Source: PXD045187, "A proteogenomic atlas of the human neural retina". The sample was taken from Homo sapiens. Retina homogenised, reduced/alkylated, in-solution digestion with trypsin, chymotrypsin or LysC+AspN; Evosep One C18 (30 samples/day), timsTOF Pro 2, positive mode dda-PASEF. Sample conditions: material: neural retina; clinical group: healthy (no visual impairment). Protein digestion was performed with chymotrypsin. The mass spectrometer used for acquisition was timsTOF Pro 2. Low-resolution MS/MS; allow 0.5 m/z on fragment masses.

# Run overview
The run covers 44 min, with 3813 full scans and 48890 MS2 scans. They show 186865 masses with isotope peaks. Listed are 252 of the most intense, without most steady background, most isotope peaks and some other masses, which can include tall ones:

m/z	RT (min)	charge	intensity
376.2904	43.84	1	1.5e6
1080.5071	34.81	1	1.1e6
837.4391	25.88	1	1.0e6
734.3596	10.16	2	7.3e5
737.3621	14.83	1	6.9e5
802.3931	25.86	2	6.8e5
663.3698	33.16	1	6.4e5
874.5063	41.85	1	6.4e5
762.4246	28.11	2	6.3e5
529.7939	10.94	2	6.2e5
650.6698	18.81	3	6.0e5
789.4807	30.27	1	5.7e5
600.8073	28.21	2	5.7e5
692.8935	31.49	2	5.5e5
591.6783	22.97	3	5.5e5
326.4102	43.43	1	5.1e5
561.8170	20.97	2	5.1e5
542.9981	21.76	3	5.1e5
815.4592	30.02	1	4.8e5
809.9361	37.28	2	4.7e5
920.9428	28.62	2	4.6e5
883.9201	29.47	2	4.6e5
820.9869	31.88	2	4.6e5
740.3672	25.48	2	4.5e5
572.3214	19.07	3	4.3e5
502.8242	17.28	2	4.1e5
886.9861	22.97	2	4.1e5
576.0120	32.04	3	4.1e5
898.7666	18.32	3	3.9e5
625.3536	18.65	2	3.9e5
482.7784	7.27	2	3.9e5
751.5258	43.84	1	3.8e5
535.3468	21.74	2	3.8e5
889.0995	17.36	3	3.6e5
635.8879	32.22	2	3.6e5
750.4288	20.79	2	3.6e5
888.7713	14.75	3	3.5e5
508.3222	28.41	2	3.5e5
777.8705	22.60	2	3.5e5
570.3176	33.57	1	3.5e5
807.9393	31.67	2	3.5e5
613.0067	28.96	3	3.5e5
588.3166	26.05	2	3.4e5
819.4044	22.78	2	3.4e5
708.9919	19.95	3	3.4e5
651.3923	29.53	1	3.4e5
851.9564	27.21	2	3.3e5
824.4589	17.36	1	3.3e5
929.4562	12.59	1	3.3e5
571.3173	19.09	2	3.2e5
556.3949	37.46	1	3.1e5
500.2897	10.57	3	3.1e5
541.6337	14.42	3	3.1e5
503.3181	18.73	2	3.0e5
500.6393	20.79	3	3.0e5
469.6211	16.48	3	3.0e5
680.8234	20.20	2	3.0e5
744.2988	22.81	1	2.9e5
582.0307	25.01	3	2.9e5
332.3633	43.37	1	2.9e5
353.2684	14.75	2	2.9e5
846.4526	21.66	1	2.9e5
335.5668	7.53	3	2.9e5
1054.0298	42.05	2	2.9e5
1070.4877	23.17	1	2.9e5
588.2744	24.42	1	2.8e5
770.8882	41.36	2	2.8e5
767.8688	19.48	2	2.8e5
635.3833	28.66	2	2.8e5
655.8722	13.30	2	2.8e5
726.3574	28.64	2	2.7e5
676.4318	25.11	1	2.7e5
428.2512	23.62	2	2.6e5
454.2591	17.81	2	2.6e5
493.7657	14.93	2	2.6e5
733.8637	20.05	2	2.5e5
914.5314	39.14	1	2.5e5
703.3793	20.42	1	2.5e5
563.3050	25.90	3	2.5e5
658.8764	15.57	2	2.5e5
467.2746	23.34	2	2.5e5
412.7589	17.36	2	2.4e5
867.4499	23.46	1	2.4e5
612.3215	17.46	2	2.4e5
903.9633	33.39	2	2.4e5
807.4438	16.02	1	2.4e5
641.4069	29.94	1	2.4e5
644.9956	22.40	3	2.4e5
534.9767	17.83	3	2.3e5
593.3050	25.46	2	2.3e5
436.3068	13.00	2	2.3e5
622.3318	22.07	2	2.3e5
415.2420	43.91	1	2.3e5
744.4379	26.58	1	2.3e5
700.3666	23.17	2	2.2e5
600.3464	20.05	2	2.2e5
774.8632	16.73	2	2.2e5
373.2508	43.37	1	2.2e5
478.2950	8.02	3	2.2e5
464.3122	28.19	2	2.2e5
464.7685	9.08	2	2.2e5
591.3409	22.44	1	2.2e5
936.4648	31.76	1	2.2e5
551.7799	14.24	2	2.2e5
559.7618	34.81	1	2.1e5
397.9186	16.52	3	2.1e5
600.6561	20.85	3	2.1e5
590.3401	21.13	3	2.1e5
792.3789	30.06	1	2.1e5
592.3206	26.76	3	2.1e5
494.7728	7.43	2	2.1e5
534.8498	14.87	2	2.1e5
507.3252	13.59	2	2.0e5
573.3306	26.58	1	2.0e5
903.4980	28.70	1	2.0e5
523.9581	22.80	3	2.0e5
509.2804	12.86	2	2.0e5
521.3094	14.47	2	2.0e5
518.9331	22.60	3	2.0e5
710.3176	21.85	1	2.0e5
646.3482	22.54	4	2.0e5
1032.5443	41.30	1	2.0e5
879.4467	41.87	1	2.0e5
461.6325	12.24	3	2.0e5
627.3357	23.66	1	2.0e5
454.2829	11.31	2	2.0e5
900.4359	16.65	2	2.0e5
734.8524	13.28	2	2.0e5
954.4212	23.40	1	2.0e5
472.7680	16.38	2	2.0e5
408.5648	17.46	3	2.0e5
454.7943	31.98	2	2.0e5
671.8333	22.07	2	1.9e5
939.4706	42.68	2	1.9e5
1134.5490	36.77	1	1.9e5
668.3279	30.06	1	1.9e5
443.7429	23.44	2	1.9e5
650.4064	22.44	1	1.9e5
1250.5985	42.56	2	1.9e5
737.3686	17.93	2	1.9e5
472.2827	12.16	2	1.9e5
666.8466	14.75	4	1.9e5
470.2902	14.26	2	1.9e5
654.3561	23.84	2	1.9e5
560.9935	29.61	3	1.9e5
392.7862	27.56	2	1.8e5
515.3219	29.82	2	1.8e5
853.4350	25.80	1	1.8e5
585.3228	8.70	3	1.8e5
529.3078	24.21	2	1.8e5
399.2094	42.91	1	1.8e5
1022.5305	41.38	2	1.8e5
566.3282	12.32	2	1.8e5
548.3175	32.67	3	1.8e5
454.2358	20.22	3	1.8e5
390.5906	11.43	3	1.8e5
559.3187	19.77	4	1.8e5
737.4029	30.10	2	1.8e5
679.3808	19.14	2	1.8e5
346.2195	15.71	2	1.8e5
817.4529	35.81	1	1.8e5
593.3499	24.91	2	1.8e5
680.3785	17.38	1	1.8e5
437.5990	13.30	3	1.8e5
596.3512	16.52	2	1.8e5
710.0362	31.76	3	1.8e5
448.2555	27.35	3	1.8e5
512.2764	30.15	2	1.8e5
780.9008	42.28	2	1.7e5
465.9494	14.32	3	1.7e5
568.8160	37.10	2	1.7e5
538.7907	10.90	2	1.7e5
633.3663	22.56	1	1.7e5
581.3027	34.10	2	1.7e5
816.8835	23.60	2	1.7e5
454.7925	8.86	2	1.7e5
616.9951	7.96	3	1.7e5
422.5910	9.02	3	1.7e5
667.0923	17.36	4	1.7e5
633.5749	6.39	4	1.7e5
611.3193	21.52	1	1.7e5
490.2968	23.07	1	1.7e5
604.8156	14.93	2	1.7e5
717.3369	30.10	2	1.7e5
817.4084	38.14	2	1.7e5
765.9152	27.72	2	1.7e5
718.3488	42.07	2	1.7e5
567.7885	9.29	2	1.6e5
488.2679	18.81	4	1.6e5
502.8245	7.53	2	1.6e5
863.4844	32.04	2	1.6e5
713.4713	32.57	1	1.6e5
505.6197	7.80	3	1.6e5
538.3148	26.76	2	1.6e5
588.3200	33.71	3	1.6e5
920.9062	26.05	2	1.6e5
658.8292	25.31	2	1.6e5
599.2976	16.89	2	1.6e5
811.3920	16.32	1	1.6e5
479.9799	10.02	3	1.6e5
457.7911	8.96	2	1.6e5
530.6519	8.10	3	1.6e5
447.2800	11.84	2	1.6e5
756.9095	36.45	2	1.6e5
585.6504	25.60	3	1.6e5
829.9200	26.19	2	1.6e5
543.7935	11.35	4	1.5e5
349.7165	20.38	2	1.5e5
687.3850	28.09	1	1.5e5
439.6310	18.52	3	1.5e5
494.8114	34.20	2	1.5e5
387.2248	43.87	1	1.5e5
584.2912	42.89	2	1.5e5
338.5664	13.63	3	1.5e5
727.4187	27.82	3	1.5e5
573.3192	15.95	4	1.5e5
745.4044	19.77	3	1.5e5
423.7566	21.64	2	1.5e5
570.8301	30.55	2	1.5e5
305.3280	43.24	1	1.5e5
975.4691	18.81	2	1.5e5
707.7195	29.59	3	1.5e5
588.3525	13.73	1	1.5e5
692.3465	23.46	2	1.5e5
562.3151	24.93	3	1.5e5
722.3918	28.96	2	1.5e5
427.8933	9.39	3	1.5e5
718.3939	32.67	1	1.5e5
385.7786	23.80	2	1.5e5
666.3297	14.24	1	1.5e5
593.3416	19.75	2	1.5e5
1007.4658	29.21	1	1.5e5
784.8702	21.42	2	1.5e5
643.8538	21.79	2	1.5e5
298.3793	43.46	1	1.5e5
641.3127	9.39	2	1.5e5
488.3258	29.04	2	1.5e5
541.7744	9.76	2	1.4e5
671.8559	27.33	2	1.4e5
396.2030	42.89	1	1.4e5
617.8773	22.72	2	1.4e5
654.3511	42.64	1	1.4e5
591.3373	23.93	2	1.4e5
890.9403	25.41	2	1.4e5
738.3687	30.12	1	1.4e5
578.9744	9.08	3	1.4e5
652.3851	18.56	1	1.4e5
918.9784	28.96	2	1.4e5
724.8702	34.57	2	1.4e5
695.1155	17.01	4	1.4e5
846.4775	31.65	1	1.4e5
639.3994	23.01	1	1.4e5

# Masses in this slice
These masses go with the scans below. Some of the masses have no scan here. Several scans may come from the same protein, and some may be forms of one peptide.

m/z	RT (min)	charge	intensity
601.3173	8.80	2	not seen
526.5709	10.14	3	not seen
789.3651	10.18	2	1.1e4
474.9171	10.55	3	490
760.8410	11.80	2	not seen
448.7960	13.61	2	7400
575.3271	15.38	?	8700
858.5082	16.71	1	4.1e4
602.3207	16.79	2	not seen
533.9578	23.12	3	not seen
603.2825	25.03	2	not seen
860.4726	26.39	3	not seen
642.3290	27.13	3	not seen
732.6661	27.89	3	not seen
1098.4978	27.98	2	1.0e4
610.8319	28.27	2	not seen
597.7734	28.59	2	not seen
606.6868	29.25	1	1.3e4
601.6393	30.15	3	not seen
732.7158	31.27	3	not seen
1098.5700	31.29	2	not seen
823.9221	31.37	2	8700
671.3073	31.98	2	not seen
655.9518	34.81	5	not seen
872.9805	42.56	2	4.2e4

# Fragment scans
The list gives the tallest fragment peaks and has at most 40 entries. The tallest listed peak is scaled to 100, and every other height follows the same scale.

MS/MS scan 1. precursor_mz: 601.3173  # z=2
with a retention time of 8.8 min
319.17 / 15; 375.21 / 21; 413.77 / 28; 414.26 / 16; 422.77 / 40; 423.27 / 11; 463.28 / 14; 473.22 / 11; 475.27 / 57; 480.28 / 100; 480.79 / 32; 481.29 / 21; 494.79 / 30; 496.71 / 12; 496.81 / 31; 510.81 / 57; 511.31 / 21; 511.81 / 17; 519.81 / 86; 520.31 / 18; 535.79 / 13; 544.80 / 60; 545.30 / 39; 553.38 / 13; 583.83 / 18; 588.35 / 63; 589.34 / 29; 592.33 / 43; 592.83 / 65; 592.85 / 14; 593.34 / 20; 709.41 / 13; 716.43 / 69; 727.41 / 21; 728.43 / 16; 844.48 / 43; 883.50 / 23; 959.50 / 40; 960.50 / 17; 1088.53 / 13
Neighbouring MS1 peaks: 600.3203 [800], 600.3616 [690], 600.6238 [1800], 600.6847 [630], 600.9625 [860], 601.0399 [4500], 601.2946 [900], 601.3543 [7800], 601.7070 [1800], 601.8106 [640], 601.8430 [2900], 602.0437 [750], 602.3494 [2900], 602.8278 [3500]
Match: LEDQKIRHY
Assignment confidence: 99%
Close rivals: none
From: RNA transcription, translation and transport factor protein (RTRAF, Q9Y224)
Peaks accounted for: 319.17 -> y2, 422.77 -> y6(2+), 475.27 -> y3, 480.28 -> y7(2+), 510.81 -> b8(2+), 535.79 -> y8-H2O(2+), 544.80 -> y8(2+), 588.35 -> y4, 589.34 -> y4 13C, 592.33 -> parent-H2O(2+), 709.41 -> b6-H2O, 716.43 -> y5, 727.41 -> b6, 844.48 -> y6, 883.50 -> b7, 959.50 -> y7, 960.50 -> y7 13C, 1088.53 -> y8

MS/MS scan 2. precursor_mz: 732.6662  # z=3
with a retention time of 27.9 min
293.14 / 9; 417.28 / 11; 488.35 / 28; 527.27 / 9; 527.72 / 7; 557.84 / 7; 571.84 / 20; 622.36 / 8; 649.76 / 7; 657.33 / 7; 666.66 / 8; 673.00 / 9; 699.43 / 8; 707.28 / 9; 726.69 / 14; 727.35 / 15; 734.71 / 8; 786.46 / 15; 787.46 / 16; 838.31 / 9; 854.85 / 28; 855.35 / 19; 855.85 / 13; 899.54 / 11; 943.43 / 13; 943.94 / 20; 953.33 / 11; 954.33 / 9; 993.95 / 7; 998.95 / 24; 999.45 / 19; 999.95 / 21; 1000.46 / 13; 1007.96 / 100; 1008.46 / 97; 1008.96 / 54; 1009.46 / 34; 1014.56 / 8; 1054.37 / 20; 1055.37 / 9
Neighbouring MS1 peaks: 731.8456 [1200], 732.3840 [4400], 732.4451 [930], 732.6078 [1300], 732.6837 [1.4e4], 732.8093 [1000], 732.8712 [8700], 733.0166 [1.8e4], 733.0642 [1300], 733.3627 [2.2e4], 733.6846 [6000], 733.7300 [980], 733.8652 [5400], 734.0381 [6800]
Match: VKLFPNSLDQTDMHGDSEY
Assignment confidence: 99%
Close rivals: none
From: Calreticulin (CALR, P27797)
Peaks accounted for: 293.14 -> y2-H2O or b5(2+), 488.35 -> b4, 527.72 -> y9(2+), 571.84 -> b10(2+), 622.36 -> b11(2+), 699.43 -> b6, 707.28 -> y6, 726.69 -> parent-H2O(3+), 786.46 -> b7, 838.31 -> y7, 854.85 -> y15(2+), 899.54 -> b8, 943.43 -> b17(2+), 953.33 -> y8, 998.95 -> b18-H2O(2+), 1007.96 -> b18(2+), 1014.56 -> b9, 1054.37 -> y9, 1055.37 -> y9 13C

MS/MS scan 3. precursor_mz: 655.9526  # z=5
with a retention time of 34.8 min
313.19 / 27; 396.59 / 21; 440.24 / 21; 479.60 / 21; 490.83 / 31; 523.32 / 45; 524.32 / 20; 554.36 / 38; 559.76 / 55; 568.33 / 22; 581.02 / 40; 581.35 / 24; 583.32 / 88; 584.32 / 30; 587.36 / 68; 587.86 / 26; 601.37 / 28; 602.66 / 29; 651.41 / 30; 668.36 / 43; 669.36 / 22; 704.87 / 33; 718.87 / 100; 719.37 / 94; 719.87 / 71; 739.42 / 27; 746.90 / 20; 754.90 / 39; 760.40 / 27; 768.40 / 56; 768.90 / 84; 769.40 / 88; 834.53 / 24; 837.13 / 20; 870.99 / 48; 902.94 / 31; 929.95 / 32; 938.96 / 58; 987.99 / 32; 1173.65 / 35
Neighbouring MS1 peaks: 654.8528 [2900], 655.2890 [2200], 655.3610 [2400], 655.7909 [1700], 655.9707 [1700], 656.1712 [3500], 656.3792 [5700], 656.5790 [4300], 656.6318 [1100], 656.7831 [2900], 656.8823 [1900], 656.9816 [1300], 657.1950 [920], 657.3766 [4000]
Match: KGYPHWPARVDEVPDGAVKPPTNKLPIFF
Assignment confidence: 90%
Close rivals: none
From: PC4 and SFRS1-interacting protein (PSIP1, O75475)
Peaks accounted for: 313.19 -> y2, 440.24 -> y7(2+), 523.32 -> y4, 524.32 -> y4 13C, 581.02 -> y16(3+), 583.32 -> b5, 584.32 -> b5 13C, 587.36 -> y10(2+), 602.66 -> b16(3+), 718.87 -> b12(2+), 768.40 -> b13(2+), 769.40 -> b6, 870.99 -> y16(2+), 902.94 -> b16(2+), 938.96 -> b17(2+), 987.99 -> b18(2+), 1173.65 -> y10

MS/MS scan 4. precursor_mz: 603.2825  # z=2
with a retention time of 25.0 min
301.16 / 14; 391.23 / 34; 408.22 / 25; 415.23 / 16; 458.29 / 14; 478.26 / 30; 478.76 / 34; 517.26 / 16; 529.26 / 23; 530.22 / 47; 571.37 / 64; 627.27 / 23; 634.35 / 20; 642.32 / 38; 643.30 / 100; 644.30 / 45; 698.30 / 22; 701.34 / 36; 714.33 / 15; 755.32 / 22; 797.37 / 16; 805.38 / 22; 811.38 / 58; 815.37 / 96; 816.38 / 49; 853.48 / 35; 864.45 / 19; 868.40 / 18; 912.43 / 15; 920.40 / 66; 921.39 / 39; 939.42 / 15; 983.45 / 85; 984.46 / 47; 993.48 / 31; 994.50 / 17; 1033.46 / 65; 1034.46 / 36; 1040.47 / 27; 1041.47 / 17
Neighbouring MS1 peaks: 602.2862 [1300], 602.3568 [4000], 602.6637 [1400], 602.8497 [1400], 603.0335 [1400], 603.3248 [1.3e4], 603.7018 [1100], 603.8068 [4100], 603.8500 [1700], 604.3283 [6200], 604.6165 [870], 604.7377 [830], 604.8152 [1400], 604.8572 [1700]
Match: TALDYHNPAGF
Assignment confidence: 99%
Close rivals: none
From: RNA transcription, translation and transport factor protein (RTRAF, Q9Y224)
Peaks accounted for: 391.23 -> y4, 408.22 -> b7(2+), 517.26 -> y9(2+), 642.32 -> y6, 701.34 -> b6, 797.37 -> b7-H2O, 805.38 -> y7, 815.37 -> b7, 816.38 -> b7 13C, 912.43 -> b8, 920.40 -> y8, 921.39 -> y8 13C, 983.45 -> b9, 984.46 -> b9 13C, 1033.46 -> y9, 1034.46 -> y9 13C, 1040.47 -> b10, 1041.47 -> b10 13C

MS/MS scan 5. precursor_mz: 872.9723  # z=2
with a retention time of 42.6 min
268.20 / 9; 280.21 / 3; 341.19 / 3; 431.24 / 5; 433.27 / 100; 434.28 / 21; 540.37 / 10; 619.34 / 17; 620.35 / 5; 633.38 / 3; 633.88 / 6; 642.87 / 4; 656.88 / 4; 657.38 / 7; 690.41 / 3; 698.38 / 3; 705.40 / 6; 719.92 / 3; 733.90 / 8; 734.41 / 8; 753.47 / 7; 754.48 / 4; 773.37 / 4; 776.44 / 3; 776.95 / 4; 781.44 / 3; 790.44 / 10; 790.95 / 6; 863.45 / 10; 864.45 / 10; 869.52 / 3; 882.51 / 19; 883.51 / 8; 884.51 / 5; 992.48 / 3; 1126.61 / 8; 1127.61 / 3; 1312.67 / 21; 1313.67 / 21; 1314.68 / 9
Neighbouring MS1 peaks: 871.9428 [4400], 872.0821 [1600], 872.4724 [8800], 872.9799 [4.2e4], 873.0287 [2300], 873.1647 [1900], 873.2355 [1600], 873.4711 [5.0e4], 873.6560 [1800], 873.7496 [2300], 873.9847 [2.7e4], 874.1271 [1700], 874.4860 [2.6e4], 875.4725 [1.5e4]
Match: IKAAGVNVEPFWPGLF
Assignment confidence: 99%
Close rivals: none
From: Large ribosomal subunit protein P1 (RPLP1, P05386)
Peaks accounted for: 433.27 -> y4, 434.28 -> y4 13C, 540.37 -> b6, 619.34 -> y5, 620.35 -> y5 13C, 656.88 -> b12(2+), 705.40 -> b13(2+), 733.90 -> b14(2+), 753.47 -> b8, 754.48 -> b8 13C, 790.44 -> b15(2+), 863.45 -> y7, 882.51 -> b9, 883.51 -> b9 13C, 992.48 -> y8, 1126.61 -> b11, 1127.61 -> b11 13C, 1312.67 -> b12, 1313.67 -> b12 13C

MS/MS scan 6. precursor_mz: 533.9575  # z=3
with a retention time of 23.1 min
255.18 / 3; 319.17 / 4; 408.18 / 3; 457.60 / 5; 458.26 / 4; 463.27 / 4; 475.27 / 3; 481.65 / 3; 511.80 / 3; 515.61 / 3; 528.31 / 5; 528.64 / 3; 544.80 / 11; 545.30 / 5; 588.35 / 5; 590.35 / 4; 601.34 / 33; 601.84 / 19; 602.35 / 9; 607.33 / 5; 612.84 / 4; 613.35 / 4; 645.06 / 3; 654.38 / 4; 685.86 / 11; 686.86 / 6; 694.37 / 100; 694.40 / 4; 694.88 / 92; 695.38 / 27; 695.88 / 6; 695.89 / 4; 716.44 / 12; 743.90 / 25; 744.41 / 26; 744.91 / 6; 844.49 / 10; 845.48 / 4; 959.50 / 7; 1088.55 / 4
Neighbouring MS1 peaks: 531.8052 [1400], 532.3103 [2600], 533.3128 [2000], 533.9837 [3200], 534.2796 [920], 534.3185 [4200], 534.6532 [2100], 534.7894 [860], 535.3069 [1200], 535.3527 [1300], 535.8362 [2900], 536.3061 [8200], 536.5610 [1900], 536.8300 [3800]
Relative to scan 1, the neutral mass is about 398.23 Da heavier. The peaks in common include scan 1's y2, y3, y4, y5, y6, y7, y8 and y8(2+).
Match: IVWLEDQKIRHY
Assignment confidence: 99%
Close rivals: none
From: RNA transcription, translation and transport factor protein (RTRAF, Q9Y224)
Peaks accounted for: 319.17 -> y2, 458.26 -> y3-NH3, 475.27 -> y3, 544.80 -> y8(2+), 588.35 -> y4, 601.34 -> y9(2+), 694.37 -> y10(2+), 716.44 -> y5, 743.90 -> y11(2+), 844.49 -> y6, 845.48 -> y6 13C, 959.50 -> y7, 1088.55 -> y8

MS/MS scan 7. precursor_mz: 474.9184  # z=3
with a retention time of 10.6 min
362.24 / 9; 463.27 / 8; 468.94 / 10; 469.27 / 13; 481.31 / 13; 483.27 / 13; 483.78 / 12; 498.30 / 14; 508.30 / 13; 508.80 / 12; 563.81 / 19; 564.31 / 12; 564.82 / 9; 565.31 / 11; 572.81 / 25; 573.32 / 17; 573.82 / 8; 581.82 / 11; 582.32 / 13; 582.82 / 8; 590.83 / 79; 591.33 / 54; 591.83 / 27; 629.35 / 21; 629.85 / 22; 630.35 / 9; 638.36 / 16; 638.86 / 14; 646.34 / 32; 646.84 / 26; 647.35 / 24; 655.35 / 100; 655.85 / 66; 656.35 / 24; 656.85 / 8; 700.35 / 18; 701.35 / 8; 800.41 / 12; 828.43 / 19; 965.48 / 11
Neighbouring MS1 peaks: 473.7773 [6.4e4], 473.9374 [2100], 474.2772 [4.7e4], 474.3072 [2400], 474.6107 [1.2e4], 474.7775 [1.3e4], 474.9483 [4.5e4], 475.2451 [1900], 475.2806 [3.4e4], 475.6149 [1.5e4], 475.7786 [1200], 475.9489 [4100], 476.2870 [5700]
Match: IESKHKSDFGKF
Assignment confidence: 99%
Close rivals: none
From: Calreticulin (CALR, P27797)
Peaks accounted for: 362.24 -> b6(2+), 463.27 -> b8(2+), 469.27 -> parent-H2O(3+), 483.27 -> y8(2+), 498.30 -> y4, 590.83 -> y10(2+), 629.35 -> b11(2+), 646.34 -> y11-H2O(2+), 655.35 -> y11(2+), 700.35 -> y6, 701.35 -> y6 13C, 828.43 -> y7, 965.48 -> y8

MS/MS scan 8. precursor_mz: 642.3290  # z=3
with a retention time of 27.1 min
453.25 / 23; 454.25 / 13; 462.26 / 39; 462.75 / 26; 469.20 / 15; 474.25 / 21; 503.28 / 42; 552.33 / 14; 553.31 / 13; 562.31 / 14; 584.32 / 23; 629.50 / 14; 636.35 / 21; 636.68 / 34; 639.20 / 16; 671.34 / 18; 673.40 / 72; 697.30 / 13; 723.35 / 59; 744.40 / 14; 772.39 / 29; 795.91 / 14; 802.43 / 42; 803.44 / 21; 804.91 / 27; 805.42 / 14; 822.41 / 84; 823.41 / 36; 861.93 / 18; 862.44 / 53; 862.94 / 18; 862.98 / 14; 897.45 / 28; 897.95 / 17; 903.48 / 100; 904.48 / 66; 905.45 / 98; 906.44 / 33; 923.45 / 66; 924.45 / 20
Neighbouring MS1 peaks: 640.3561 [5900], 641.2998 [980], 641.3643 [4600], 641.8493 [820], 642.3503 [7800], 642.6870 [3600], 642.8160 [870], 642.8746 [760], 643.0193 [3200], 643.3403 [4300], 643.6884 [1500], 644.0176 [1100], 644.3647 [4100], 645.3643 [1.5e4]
Match: ILHDDEVTVTEDKINAL
Assignment confidence: 99%
Close rivals: none
From: Large ribosomal subunit protein P1 (RPLP1, P05386)
Peaks accounted for: 453.25 -> b8-H2O(2+), 462.26 -> b8(2+), 552.33 -> y10(2+), 562.31 -> b10(2+), 636.68 -> parent-H2O(3+), 673.40 -> y6, 723.35 -> b6, 795.91 -> b14-H2O(2+), 802.43 -> y7, 803.44 -> y7 13C, 804.91 -> b14(2+), 822.41 -> b7, 823.41 -> b7 13C, 861.93 -> b15(2+), 897.45 -> b16(2+) or y16-H2O(2+), 903.48 -> y8, 904.48 -> y8 13C, 923.45 -> b8, 924.45 -> b8 13C

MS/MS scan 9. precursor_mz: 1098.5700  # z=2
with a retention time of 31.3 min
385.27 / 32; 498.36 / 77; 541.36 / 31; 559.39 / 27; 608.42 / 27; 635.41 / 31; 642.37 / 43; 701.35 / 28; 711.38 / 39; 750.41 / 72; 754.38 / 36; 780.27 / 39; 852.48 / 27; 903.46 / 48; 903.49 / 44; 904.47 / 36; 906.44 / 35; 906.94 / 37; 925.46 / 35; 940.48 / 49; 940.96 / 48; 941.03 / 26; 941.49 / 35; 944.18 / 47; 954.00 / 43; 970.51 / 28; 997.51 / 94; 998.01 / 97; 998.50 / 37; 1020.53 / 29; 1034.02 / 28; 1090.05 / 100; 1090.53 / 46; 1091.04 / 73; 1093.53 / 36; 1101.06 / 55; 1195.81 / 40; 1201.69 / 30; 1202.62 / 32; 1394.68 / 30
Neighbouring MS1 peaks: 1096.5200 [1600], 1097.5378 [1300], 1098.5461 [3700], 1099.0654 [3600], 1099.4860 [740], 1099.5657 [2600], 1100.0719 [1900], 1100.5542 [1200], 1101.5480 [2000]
Against scan 8, this peptide measures about 271.16 Da heavier. Recurring here: scan 8's y8. Shifted by that mass, divided by the ion's charge: that scan's b7 to 1093.53 (b10 here), b14(2+) to 940.48 (b17(2+) here), b15(2+) to 997.51 (b18(2+) here).
Match: SALILHDDEVTVTEDKINAL
Assignment confidence: 99%
Close rivals: none
From: Large ribosomal subunit protein P1 (RPLP1, P05386)
Peaks accounted for: 385.27 -> b4, 498.36 -> b5, 635.41 -> b6, 750.41 -> b7, 903.46 -> y8, 906.94 -> y16(2+), 940.48 -> b17(2+), 997.51 -> b18(2+), 1093.53 -> b10, 1202.62 -> y11, 1394.68 -> b13

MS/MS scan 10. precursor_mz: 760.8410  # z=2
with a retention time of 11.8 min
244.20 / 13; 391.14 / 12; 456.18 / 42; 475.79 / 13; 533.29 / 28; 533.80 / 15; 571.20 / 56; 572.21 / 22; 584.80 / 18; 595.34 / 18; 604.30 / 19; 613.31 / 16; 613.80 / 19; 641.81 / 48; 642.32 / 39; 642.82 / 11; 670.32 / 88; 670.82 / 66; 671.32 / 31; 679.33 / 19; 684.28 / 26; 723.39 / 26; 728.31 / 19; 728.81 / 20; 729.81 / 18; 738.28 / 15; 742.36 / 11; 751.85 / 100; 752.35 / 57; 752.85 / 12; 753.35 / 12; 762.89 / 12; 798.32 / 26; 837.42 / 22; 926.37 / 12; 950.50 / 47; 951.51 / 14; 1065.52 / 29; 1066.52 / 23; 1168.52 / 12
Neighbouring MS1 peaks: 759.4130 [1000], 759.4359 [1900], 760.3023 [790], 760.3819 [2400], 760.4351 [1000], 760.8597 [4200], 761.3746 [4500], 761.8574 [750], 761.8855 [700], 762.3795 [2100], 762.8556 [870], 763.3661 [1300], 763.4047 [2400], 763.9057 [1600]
Match: TVKHEQNIDCGGGY
Assignment confidence: 99%
Close rivals: none
From: Calreticulin (CALR, P27797)
Peaks accounted for: 456.18 -> y5, 475.79 -> b8(2+), 533.29 -> b9(2+), 571.20 -> y6, 572.21 -> y6 13C, 584.80 -> b10(2+), 595.34 -> b5, 613.31 -> b11(2+), 641.81 -> b12(2+), 670.32 -> b13(2+), 684.28 -> y7, 723.39 -> b6, 751.85 -> parent-H2O(2+), 798.32 -> y8, 837.42 -> b7, 926.37 -> y9, 950.50 -> b8, 951.51 -> b8 13C, 1065.52 -> b9, 1066.52 -> b9 13C, 1168.52 -> b10

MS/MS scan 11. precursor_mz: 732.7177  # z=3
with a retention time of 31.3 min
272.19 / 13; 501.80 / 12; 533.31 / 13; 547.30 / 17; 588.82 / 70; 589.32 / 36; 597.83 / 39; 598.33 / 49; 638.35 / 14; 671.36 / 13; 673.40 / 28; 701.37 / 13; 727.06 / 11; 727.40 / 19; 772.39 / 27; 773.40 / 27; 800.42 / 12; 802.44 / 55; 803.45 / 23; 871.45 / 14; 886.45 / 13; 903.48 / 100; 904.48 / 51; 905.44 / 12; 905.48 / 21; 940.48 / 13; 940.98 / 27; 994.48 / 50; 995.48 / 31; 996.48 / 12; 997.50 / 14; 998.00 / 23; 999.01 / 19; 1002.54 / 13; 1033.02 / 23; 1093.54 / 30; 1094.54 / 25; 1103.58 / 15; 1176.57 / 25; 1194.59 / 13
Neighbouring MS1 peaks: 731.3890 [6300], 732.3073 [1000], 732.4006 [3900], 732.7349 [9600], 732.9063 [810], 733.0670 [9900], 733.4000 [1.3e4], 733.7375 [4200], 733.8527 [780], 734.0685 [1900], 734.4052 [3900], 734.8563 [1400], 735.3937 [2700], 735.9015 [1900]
Same neutral mass as scan 9, at another charge and at about the same time. Shared peaks include that scan's b10, b18(2+) and y8.
Match: SALILHDDEVTVTEDKINAL
Assignment confidence: 99%
Close rivals: none
From: Large ribosomal subunit protein P1 (RPLP1, P05386)
Peaks accounted for: 272.19 -> b3, 501.80 -> y9(2+), 547.30 -> b10(2+), 588.82 -> b11-H2O(2+), 597.83 -> b11(2+), 638.35 -> b12-H2O(2+), 673.40 -> y6, 727.06 -> parent-H2O(3+), 772.39 -> y14-H2O(2+), 802.44 -> y7, 803.45 -> y7 13C, 886.45 -> y8-NH3, 903.48 -> y8, 904.48 -> y8 13C, 940.98 -> b17(2+), 994.48 -> b9, 995.48 -> b9 13C, 998.00 -> b18(2+), 1002.54 -> y9, 1033.02 -> b19(2+), 1093.54 -> b10, 1094.54 -> b10 13C, 1103.58 -> y10, 1176.57 -> b11-H2O, 1194.59 -> b11

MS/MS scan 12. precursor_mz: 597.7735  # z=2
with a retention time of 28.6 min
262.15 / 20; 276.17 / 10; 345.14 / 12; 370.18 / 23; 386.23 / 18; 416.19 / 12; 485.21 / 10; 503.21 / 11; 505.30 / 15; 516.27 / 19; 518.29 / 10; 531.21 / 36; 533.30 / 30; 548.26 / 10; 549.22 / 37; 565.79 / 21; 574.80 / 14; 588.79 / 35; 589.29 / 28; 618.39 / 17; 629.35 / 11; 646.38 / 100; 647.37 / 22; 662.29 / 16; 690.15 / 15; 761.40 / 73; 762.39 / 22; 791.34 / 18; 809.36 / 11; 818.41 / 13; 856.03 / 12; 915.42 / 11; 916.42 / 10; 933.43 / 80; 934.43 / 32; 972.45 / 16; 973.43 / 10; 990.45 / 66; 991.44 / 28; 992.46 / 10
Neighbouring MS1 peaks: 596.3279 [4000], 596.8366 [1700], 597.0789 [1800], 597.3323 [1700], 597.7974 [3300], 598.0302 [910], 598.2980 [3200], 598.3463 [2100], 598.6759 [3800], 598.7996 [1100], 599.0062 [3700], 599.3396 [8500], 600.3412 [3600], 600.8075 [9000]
Match: KEQFLDGDGW
Assignment confidence: 99%
Close rivals: none
From: Calreticulin (CALR, P27797)
Peaks accounted for: 262.15 -> y2, 386.23 -> b3, 416.19 -> y4-H2O, 505.30 -> a4, 516.27 -> b4-NH3, 533.30 -> b4, 549.22 -> y5, 588.79 -> parent-H2O(2+), 618.39 -> a5, 629.35 -> b5-NH3, 646.38 -> b5, 647.37 -> b5 13C, 662.29 -> y6, 761.40 -> b6, 762.39 -> b6 13C, 791.34 -> y7-H2O, 809.36 -> y7, 818.41 -> b7, 915.42 -> b8-H2O, 933.43 -> b8, 934.43 -> b8 13C, 972.45 -> b9-H2O, 990.45 -> b9, 991.44 -> b9 13C

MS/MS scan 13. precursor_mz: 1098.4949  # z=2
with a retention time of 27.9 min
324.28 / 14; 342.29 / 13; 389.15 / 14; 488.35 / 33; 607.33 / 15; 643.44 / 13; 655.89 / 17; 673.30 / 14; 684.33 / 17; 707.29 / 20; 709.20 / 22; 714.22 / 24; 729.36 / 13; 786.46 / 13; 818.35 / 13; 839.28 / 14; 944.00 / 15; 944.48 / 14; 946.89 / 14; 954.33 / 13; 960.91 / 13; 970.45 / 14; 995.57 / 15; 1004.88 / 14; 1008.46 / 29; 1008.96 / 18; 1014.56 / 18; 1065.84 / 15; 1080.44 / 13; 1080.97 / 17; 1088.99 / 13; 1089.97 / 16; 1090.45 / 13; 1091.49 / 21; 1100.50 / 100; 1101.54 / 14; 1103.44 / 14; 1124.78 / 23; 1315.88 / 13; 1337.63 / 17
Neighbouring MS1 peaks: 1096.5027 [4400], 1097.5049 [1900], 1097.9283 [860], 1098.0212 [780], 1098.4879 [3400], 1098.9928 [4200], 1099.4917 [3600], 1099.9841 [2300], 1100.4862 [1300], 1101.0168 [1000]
Same neutral mass as scan 2, in a different charge state and at about the same time. Recurring here: that scan's b4, b7, b9 and y6.
Match: VKLFPNSLDQTDMHGDSEY
Assignment confidence: 90%
Close rivals: none
From: Calreticulin (CALR, P27797)
Peaks accounted for: 324.28 -> b3-NH3, 488.35 -> b4, 707.29 -> y6, 786.46 -> b7, 1014.56 -> b9

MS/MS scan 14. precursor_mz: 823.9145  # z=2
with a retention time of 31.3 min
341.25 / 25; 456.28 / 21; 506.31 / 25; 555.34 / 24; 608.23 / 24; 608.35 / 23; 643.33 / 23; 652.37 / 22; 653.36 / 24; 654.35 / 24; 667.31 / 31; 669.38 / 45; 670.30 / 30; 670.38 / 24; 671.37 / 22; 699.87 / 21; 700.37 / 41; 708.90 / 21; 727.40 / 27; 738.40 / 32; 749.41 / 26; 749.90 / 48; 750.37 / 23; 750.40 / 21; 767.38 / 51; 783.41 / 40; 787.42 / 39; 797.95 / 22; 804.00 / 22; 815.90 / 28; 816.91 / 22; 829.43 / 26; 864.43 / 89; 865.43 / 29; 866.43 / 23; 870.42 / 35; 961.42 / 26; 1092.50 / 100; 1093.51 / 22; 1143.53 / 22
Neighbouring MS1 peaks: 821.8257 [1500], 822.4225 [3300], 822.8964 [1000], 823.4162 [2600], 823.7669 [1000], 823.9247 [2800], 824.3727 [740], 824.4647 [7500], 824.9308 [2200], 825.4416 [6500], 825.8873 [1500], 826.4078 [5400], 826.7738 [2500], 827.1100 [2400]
Match: INLDVNNPDFKAGVM
Assignment confidence: 99%
Close rivals: none
From: RNA transcription, translation and transport factor protein (RTRAF, Q9Y224)
Peaks accounted for: 341.25 -> b3, 456.28 -> b4, 555.34 -> b5, 652.37 -> y6 or b6-NH3, 669.38 -> b6, 699.87 -> b13(2+), 749.41 -> y7-H2O or b14(2+), 767.38 -> y7, 783.41 -> b7, 864.43 -> y8, 865.43 -> y8 13C, 961.42 -> y9-NH3, 1092.50 -> y10, 1093.51 -> y10 13C

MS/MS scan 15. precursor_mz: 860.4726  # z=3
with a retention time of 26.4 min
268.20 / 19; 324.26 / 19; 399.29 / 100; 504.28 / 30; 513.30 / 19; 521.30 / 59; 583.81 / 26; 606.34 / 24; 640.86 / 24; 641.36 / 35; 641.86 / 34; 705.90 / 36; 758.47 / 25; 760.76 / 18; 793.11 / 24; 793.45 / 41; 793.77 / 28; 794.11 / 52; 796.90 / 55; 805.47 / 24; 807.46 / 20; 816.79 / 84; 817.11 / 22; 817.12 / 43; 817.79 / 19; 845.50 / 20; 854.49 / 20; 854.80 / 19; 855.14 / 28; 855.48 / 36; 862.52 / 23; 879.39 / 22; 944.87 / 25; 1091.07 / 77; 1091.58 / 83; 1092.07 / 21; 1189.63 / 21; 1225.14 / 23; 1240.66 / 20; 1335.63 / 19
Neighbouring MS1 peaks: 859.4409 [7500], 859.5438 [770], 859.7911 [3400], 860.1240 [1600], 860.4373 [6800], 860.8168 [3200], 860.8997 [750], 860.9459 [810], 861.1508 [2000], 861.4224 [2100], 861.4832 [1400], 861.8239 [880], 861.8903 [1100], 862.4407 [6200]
Match: VQERLTQDAVAKANQTKEGLPVAL
Assignment confidence: 90%
Close rivals: none
From: RNA transcription, translation and transport factor protein (RTRAF, Q9Y224)
Peaks accounted for: 399.29 -> y4, 513.30 -> b4, 521.30 -> b9(2+), 606.34 -> b11(2+), 705.90 -> b13(2+), 793.45 -> b22(3+), 805.47 -> y16(2+), 816.79 -> b23(3+), 854.80 -> parent-H2O(3+), 855.48 -> b7, 1091.58 -> b20(2+), 1189.63 -> b22(2+), 1225.14 -> b23(2+), 1240.66 -> y12 or y23(2+)

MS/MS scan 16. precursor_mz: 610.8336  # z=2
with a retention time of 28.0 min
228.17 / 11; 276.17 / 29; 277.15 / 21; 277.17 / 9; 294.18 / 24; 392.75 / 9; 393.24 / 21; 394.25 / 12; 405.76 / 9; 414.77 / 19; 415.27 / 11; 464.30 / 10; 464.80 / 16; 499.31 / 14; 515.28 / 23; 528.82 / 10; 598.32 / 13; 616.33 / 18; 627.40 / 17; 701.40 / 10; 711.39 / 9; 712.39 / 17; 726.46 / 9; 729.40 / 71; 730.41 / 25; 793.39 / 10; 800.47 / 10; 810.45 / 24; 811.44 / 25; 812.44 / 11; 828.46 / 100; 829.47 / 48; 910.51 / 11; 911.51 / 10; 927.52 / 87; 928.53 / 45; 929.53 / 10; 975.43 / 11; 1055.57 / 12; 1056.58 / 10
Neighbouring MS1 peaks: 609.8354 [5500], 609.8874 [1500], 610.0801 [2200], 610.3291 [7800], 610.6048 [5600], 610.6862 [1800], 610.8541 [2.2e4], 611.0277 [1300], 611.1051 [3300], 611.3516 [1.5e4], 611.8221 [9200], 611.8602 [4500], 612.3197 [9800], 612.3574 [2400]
Match: SNKGQTLVVQF
Assignment confidence: 99%
Close rivals: none
From: Calreticulin (CALR, P27797)
Peaks accounted for: 276.17 -> y2-H2O, 294.18 -> y2, 393.24 -> y3, 414.77 -> b8(2+), 464.30 -> b9(2+), 515.28 -> b5, 598.32 -> b6-H2O, 616.33 -> b6, 701.40 -> a7, 711.39 -> b7-H2O, 712.39 -> b7-NH3, 729.40 -> b7, 730.41 -> b7 13C, 800.47 -> a8, 810.45 -> b8-H2O, 811.44 -> b8-NH3, 812.44 -> b8-NH3 13C, 828.46 -> b8, 829.47 -> b8 13C, 910.51 -> b9-NH3, 927.52 -> b9, 928.53 -> b9 13C, 1055.57 -> b10, 1056.58 -> b10 13C

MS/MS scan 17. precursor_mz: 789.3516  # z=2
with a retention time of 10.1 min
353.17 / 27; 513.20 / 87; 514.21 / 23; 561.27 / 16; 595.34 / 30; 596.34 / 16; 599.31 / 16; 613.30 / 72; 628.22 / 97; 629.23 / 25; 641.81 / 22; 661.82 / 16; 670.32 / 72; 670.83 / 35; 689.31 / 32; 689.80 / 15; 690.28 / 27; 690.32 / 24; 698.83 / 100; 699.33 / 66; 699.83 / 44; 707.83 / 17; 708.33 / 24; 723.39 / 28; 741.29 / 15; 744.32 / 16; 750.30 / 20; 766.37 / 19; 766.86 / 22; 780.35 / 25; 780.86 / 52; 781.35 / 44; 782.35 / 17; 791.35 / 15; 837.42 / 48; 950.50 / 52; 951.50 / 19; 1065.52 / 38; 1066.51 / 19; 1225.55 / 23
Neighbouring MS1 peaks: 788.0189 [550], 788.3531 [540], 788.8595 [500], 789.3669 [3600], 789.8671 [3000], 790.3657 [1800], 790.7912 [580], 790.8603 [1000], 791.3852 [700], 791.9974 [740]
Against scan 10, the neutral mass is about 57.02 Da heavier. The peaks in common include scan 10's b5, b6, b7, b8 and b9. Moved by the same mass, divided by the ion's charge: that scan's b10 to 1225.55, b10(2+) to 613.30, b11(2+) to 641.81, b12(2+) to 670.32, b13(2+) to 698.83.
Match: TVKHEQNIDC(cam)GGGY
Assignment confidence: 99%
Close rivals: none
From: Calreticulin (CALR, P27797)
Peaks accounted for: 353.17 -> y4, 513.20 -> y5, 514.21 -> y5 13C, 595.34 -> b5, 613.30 -> b10(2+), 628.22 -> y6, 629.23 -> y6 13C, 641.81 -> b11(2+), 670.32 -> b12(2+), 689.31 -> y12(2+), 698.83 -> b13(2+), 723.39 -> b6, 741.29 -> y7, 780.35 -> parent-H2O(2+), 837.42 -> b7, 950.50 -> b8, 951.50 -> b8 13C, 1065.52 -> b9, 1066.51 -> b9 13C, 1225.55 -> b10

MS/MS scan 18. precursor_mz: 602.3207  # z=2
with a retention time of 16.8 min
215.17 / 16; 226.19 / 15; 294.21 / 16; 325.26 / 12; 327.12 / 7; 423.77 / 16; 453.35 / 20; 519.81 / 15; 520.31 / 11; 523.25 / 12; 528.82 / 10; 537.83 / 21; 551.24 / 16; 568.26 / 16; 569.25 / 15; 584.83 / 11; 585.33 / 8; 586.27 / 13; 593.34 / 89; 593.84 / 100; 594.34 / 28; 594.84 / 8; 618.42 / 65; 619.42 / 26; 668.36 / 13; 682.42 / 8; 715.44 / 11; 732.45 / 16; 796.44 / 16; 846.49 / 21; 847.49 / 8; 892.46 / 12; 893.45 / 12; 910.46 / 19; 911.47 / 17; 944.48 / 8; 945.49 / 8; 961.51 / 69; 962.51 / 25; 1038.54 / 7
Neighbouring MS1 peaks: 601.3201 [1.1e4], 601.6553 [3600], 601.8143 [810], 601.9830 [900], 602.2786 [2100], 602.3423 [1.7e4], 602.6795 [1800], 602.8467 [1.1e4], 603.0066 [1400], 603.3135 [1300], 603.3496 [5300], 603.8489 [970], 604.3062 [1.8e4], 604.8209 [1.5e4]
Match: EIDNNPKVKF
Assignment confidence: 99%
Close rivals: none
From: PC4 and SFRS1-interacting protein (PSIP1, O75475)
Peaks accounted for: 215.17 -> a2, 294.21 -> y2, 423.77 -> y7(2+), 519.81 -> b9(2+), 537.83 -> y9(2+), 568.26 -> b5-H2O, 586.27 -> b5, 593.34 -> parent-H2O(2+), 618.42 -> y5, 619.42 -> y5 13C, 715.44 -> y6-NH3, 732.45 -> y6, 846.49 -> y7, 847.49 -> y7 13C, 892.46 -> b8-H2O, 910.46 -> b8, 944.48 -> y8-NH3, 961.51 -> y8, 962.51 -> y8 13C, 1038.54 -> b9

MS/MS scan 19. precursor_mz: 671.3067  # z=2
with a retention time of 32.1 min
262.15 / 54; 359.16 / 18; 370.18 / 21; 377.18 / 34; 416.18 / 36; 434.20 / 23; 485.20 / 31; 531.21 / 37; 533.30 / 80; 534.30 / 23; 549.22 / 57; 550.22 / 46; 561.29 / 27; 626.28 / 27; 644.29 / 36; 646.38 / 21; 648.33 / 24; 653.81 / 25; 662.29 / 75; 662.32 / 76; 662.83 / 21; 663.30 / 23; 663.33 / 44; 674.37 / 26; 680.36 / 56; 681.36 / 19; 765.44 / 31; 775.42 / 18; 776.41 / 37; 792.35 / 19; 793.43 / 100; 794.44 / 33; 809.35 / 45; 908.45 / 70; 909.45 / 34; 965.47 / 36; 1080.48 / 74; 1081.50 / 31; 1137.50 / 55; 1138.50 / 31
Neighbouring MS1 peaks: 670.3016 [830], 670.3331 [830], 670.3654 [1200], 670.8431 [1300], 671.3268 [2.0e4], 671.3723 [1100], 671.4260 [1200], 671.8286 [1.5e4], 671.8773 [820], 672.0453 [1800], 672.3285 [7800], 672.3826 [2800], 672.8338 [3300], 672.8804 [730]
Relative to scan 12, this peptide measures about 147.07 Da heavier. The peaks in common include that scan's y2, y5 and y7. Moved by the same mass: that scan's b3 to 533.30 (b4 here), b4 to 680.36 (b5 here), b5 to 793.43 (b6 here), b6 to 908.45 (b7 here), b7 to 965.47 (b8 here).
Match: FKEQFLDGDGW
Assignment confidence: 99%
Close rivals: none
From: Calreticulin (CALR, P27797)
Peaks accounted for: 262.15 -> y2, 359.16 -> y3-H2O, 377.18 -> y3, 434.20 -> y4, 533.30 -> b4, 534.30 -> b4 13C, 549.22 -> y5, 680.36 -> b5, 681.36 -> b5 13C, 775.42 -> b6-H2O, 793.43 -> b6, 794.44 -> b6 13C, 809.35 -> y7, 908.45 -> b7, 909.45 -> b7 13C, 965.47 -> b8, 1080.48 -> b9, 1081.50 -> b9 13C, 1137.50 -> b10, 1138.50 -> b10 13C

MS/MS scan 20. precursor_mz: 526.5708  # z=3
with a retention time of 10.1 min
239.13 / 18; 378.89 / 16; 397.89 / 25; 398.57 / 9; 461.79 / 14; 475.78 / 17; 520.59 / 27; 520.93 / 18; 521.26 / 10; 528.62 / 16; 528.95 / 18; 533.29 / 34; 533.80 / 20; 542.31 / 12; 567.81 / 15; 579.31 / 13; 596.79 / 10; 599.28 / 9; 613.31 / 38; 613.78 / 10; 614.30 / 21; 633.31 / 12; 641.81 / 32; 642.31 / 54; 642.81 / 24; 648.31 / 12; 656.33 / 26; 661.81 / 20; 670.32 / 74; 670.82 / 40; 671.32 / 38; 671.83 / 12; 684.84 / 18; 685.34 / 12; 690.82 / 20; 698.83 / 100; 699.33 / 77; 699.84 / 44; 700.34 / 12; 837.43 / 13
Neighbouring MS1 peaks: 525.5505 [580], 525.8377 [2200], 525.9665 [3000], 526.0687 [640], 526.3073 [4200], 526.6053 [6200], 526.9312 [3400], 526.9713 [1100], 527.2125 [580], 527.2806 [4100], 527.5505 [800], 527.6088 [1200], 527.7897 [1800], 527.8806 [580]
Same neutral mass as scan 17, at another charge and at about the same time. The peaks in common include scan 17's b7, b10(2+), b11(2+), b12(2+) and b13(2+).
Match: TVKHEQNIDC(cam)GGGY
Assignment confidence: 99%
Close rivals: none
From: Calreticulin (CALR, P27797)
Peaks accounted for: 239.13 -> y2, 475.78 -> b8(2+), 520.59 -> parent-H2O(3+), 533.29 -> b9(2+), 613.31 -> b10(2+), 641.81 -> b11(2+), 670.32 -> b12(2+), 698.83 -> b13(2+), 837.43 -> b7

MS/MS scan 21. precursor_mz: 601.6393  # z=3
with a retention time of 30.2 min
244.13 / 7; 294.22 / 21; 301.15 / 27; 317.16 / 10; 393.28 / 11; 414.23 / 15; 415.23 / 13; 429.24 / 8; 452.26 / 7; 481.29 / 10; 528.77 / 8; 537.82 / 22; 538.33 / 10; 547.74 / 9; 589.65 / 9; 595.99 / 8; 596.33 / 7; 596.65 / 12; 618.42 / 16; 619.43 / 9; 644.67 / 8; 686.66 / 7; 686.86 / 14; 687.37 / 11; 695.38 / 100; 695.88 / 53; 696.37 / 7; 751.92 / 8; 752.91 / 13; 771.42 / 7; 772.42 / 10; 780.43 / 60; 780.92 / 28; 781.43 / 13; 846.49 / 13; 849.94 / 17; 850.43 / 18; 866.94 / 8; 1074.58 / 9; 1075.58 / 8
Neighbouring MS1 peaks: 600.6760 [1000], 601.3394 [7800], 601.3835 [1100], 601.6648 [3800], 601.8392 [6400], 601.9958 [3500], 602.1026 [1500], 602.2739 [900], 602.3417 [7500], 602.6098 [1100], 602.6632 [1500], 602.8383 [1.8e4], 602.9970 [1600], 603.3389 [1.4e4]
Against scan 18, the neutral mass is about 599.27 Da heavier. Shared peaks include that scan's y2, y5, y7 and y9(2+).
Match: NEGLWEIDNNPKVKF
Assignment confidence: 99%
Close rivals: none
From: PC4 and SFRS1-interacting protein (PSIP1, O75475)
Peaks accounted for: 244.13 -> b2, 294.22 -> y2, 301.15 -> b3, 393.28 -> y3, 414.23 -> b4, 481.29 -> y8(2+), 528.77 -> y9-H2O(2+), 537.82 -> y9(2+), 595.99 -> parent-H2O(3+), 618.42 -> y5, 619.43 -> y5 13C, 695.38 -> y11(2+), 751.92 -> y12(2+), 771.42 -> y13-H2O(2+), 780.43 -> y13(2+), 846.49 -> y7, 1074.58 -> y9, 1075.58 -> y9 13C

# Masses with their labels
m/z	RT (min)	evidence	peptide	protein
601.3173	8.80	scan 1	LEDQKIRHY	RTRAF
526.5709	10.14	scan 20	TVKHEQNIDC(cam)GGGY	CALR
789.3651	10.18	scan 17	TVKHEQNIDC(cam)GGGY	CALR
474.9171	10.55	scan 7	IESKHKSDFGKF	CALR
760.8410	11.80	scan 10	TVKHEQNIDCGGGY	CALR
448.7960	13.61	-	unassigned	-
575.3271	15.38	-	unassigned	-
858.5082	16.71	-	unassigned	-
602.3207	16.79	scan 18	EIDNNPKVKF	PSIP1
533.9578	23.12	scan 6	IVWLEDQKIRHY	RTRAF
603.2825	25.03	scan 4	TALDYHNPAGF	RTRAF
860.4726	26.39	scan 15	VQERLTQDAVAKANQTKEGLPVAL	RTRAF
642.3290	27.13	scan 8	ILHDDEVTVTEDKINAL	RPLP1
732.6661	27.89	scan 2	VKLFPNSLDQTDMHGDSEY	CALR
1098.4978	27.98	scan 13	VKLFPNSLDQTDMHGDSEY	CALR
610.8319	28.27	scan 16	SNKGQTLVVQF	CALR
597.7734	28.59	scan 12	KEQFLDGDGW	CALR
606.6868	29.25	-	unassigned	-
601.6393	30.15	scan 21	NEGLWEIDNNPKVKF	PSIP1
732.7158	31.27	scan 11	SALILHDDEVTVTEDKINAL	RPLP1
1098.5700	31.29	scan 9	SALILHDDEVTVTEDKINAL	RPLP1
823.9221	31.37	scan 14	INLDVNNPDFKAGVM	RTRAF
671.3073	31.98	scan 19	FKEQFLDGDGW	CALR
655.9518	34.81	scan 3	KGYPHWPARVDEVPDGAVKPPTNKLPIFF	PSIP1
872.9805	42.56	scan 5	IKAAGVNVEPFWPGLF	RPLP1

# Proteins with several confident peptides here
- Scans 1, 4, 6, 14 and 15: 5 peptides of RNA transcription, translation and transport factor protein (RTRAF, Q9Y224). These scans cover residues 7-17, 29-40, 121-135 and 160-183 of its 244 residues.
- Scans 2, 7, 10, 12, 13, 16, 17, 19 and 20: 6 peptides of Calreticulin (CALR, P27797). These scans cover residues 23-33, 38-49 and 85-128 of its 417 residues.
- Scans 3, 18 and 21: 3 peptides of PC4 and SFRS1-interacting protein (PSIP1, O75475). These scans cover residues 16-44 and 78-92 of its 530 residues.
- Scans 5, 8, 9 and 11: 3 peptides of Large ribosomal subunit protein P1 (RPLP1, P05386). These scans cover residues 12-47 of its 114 residues.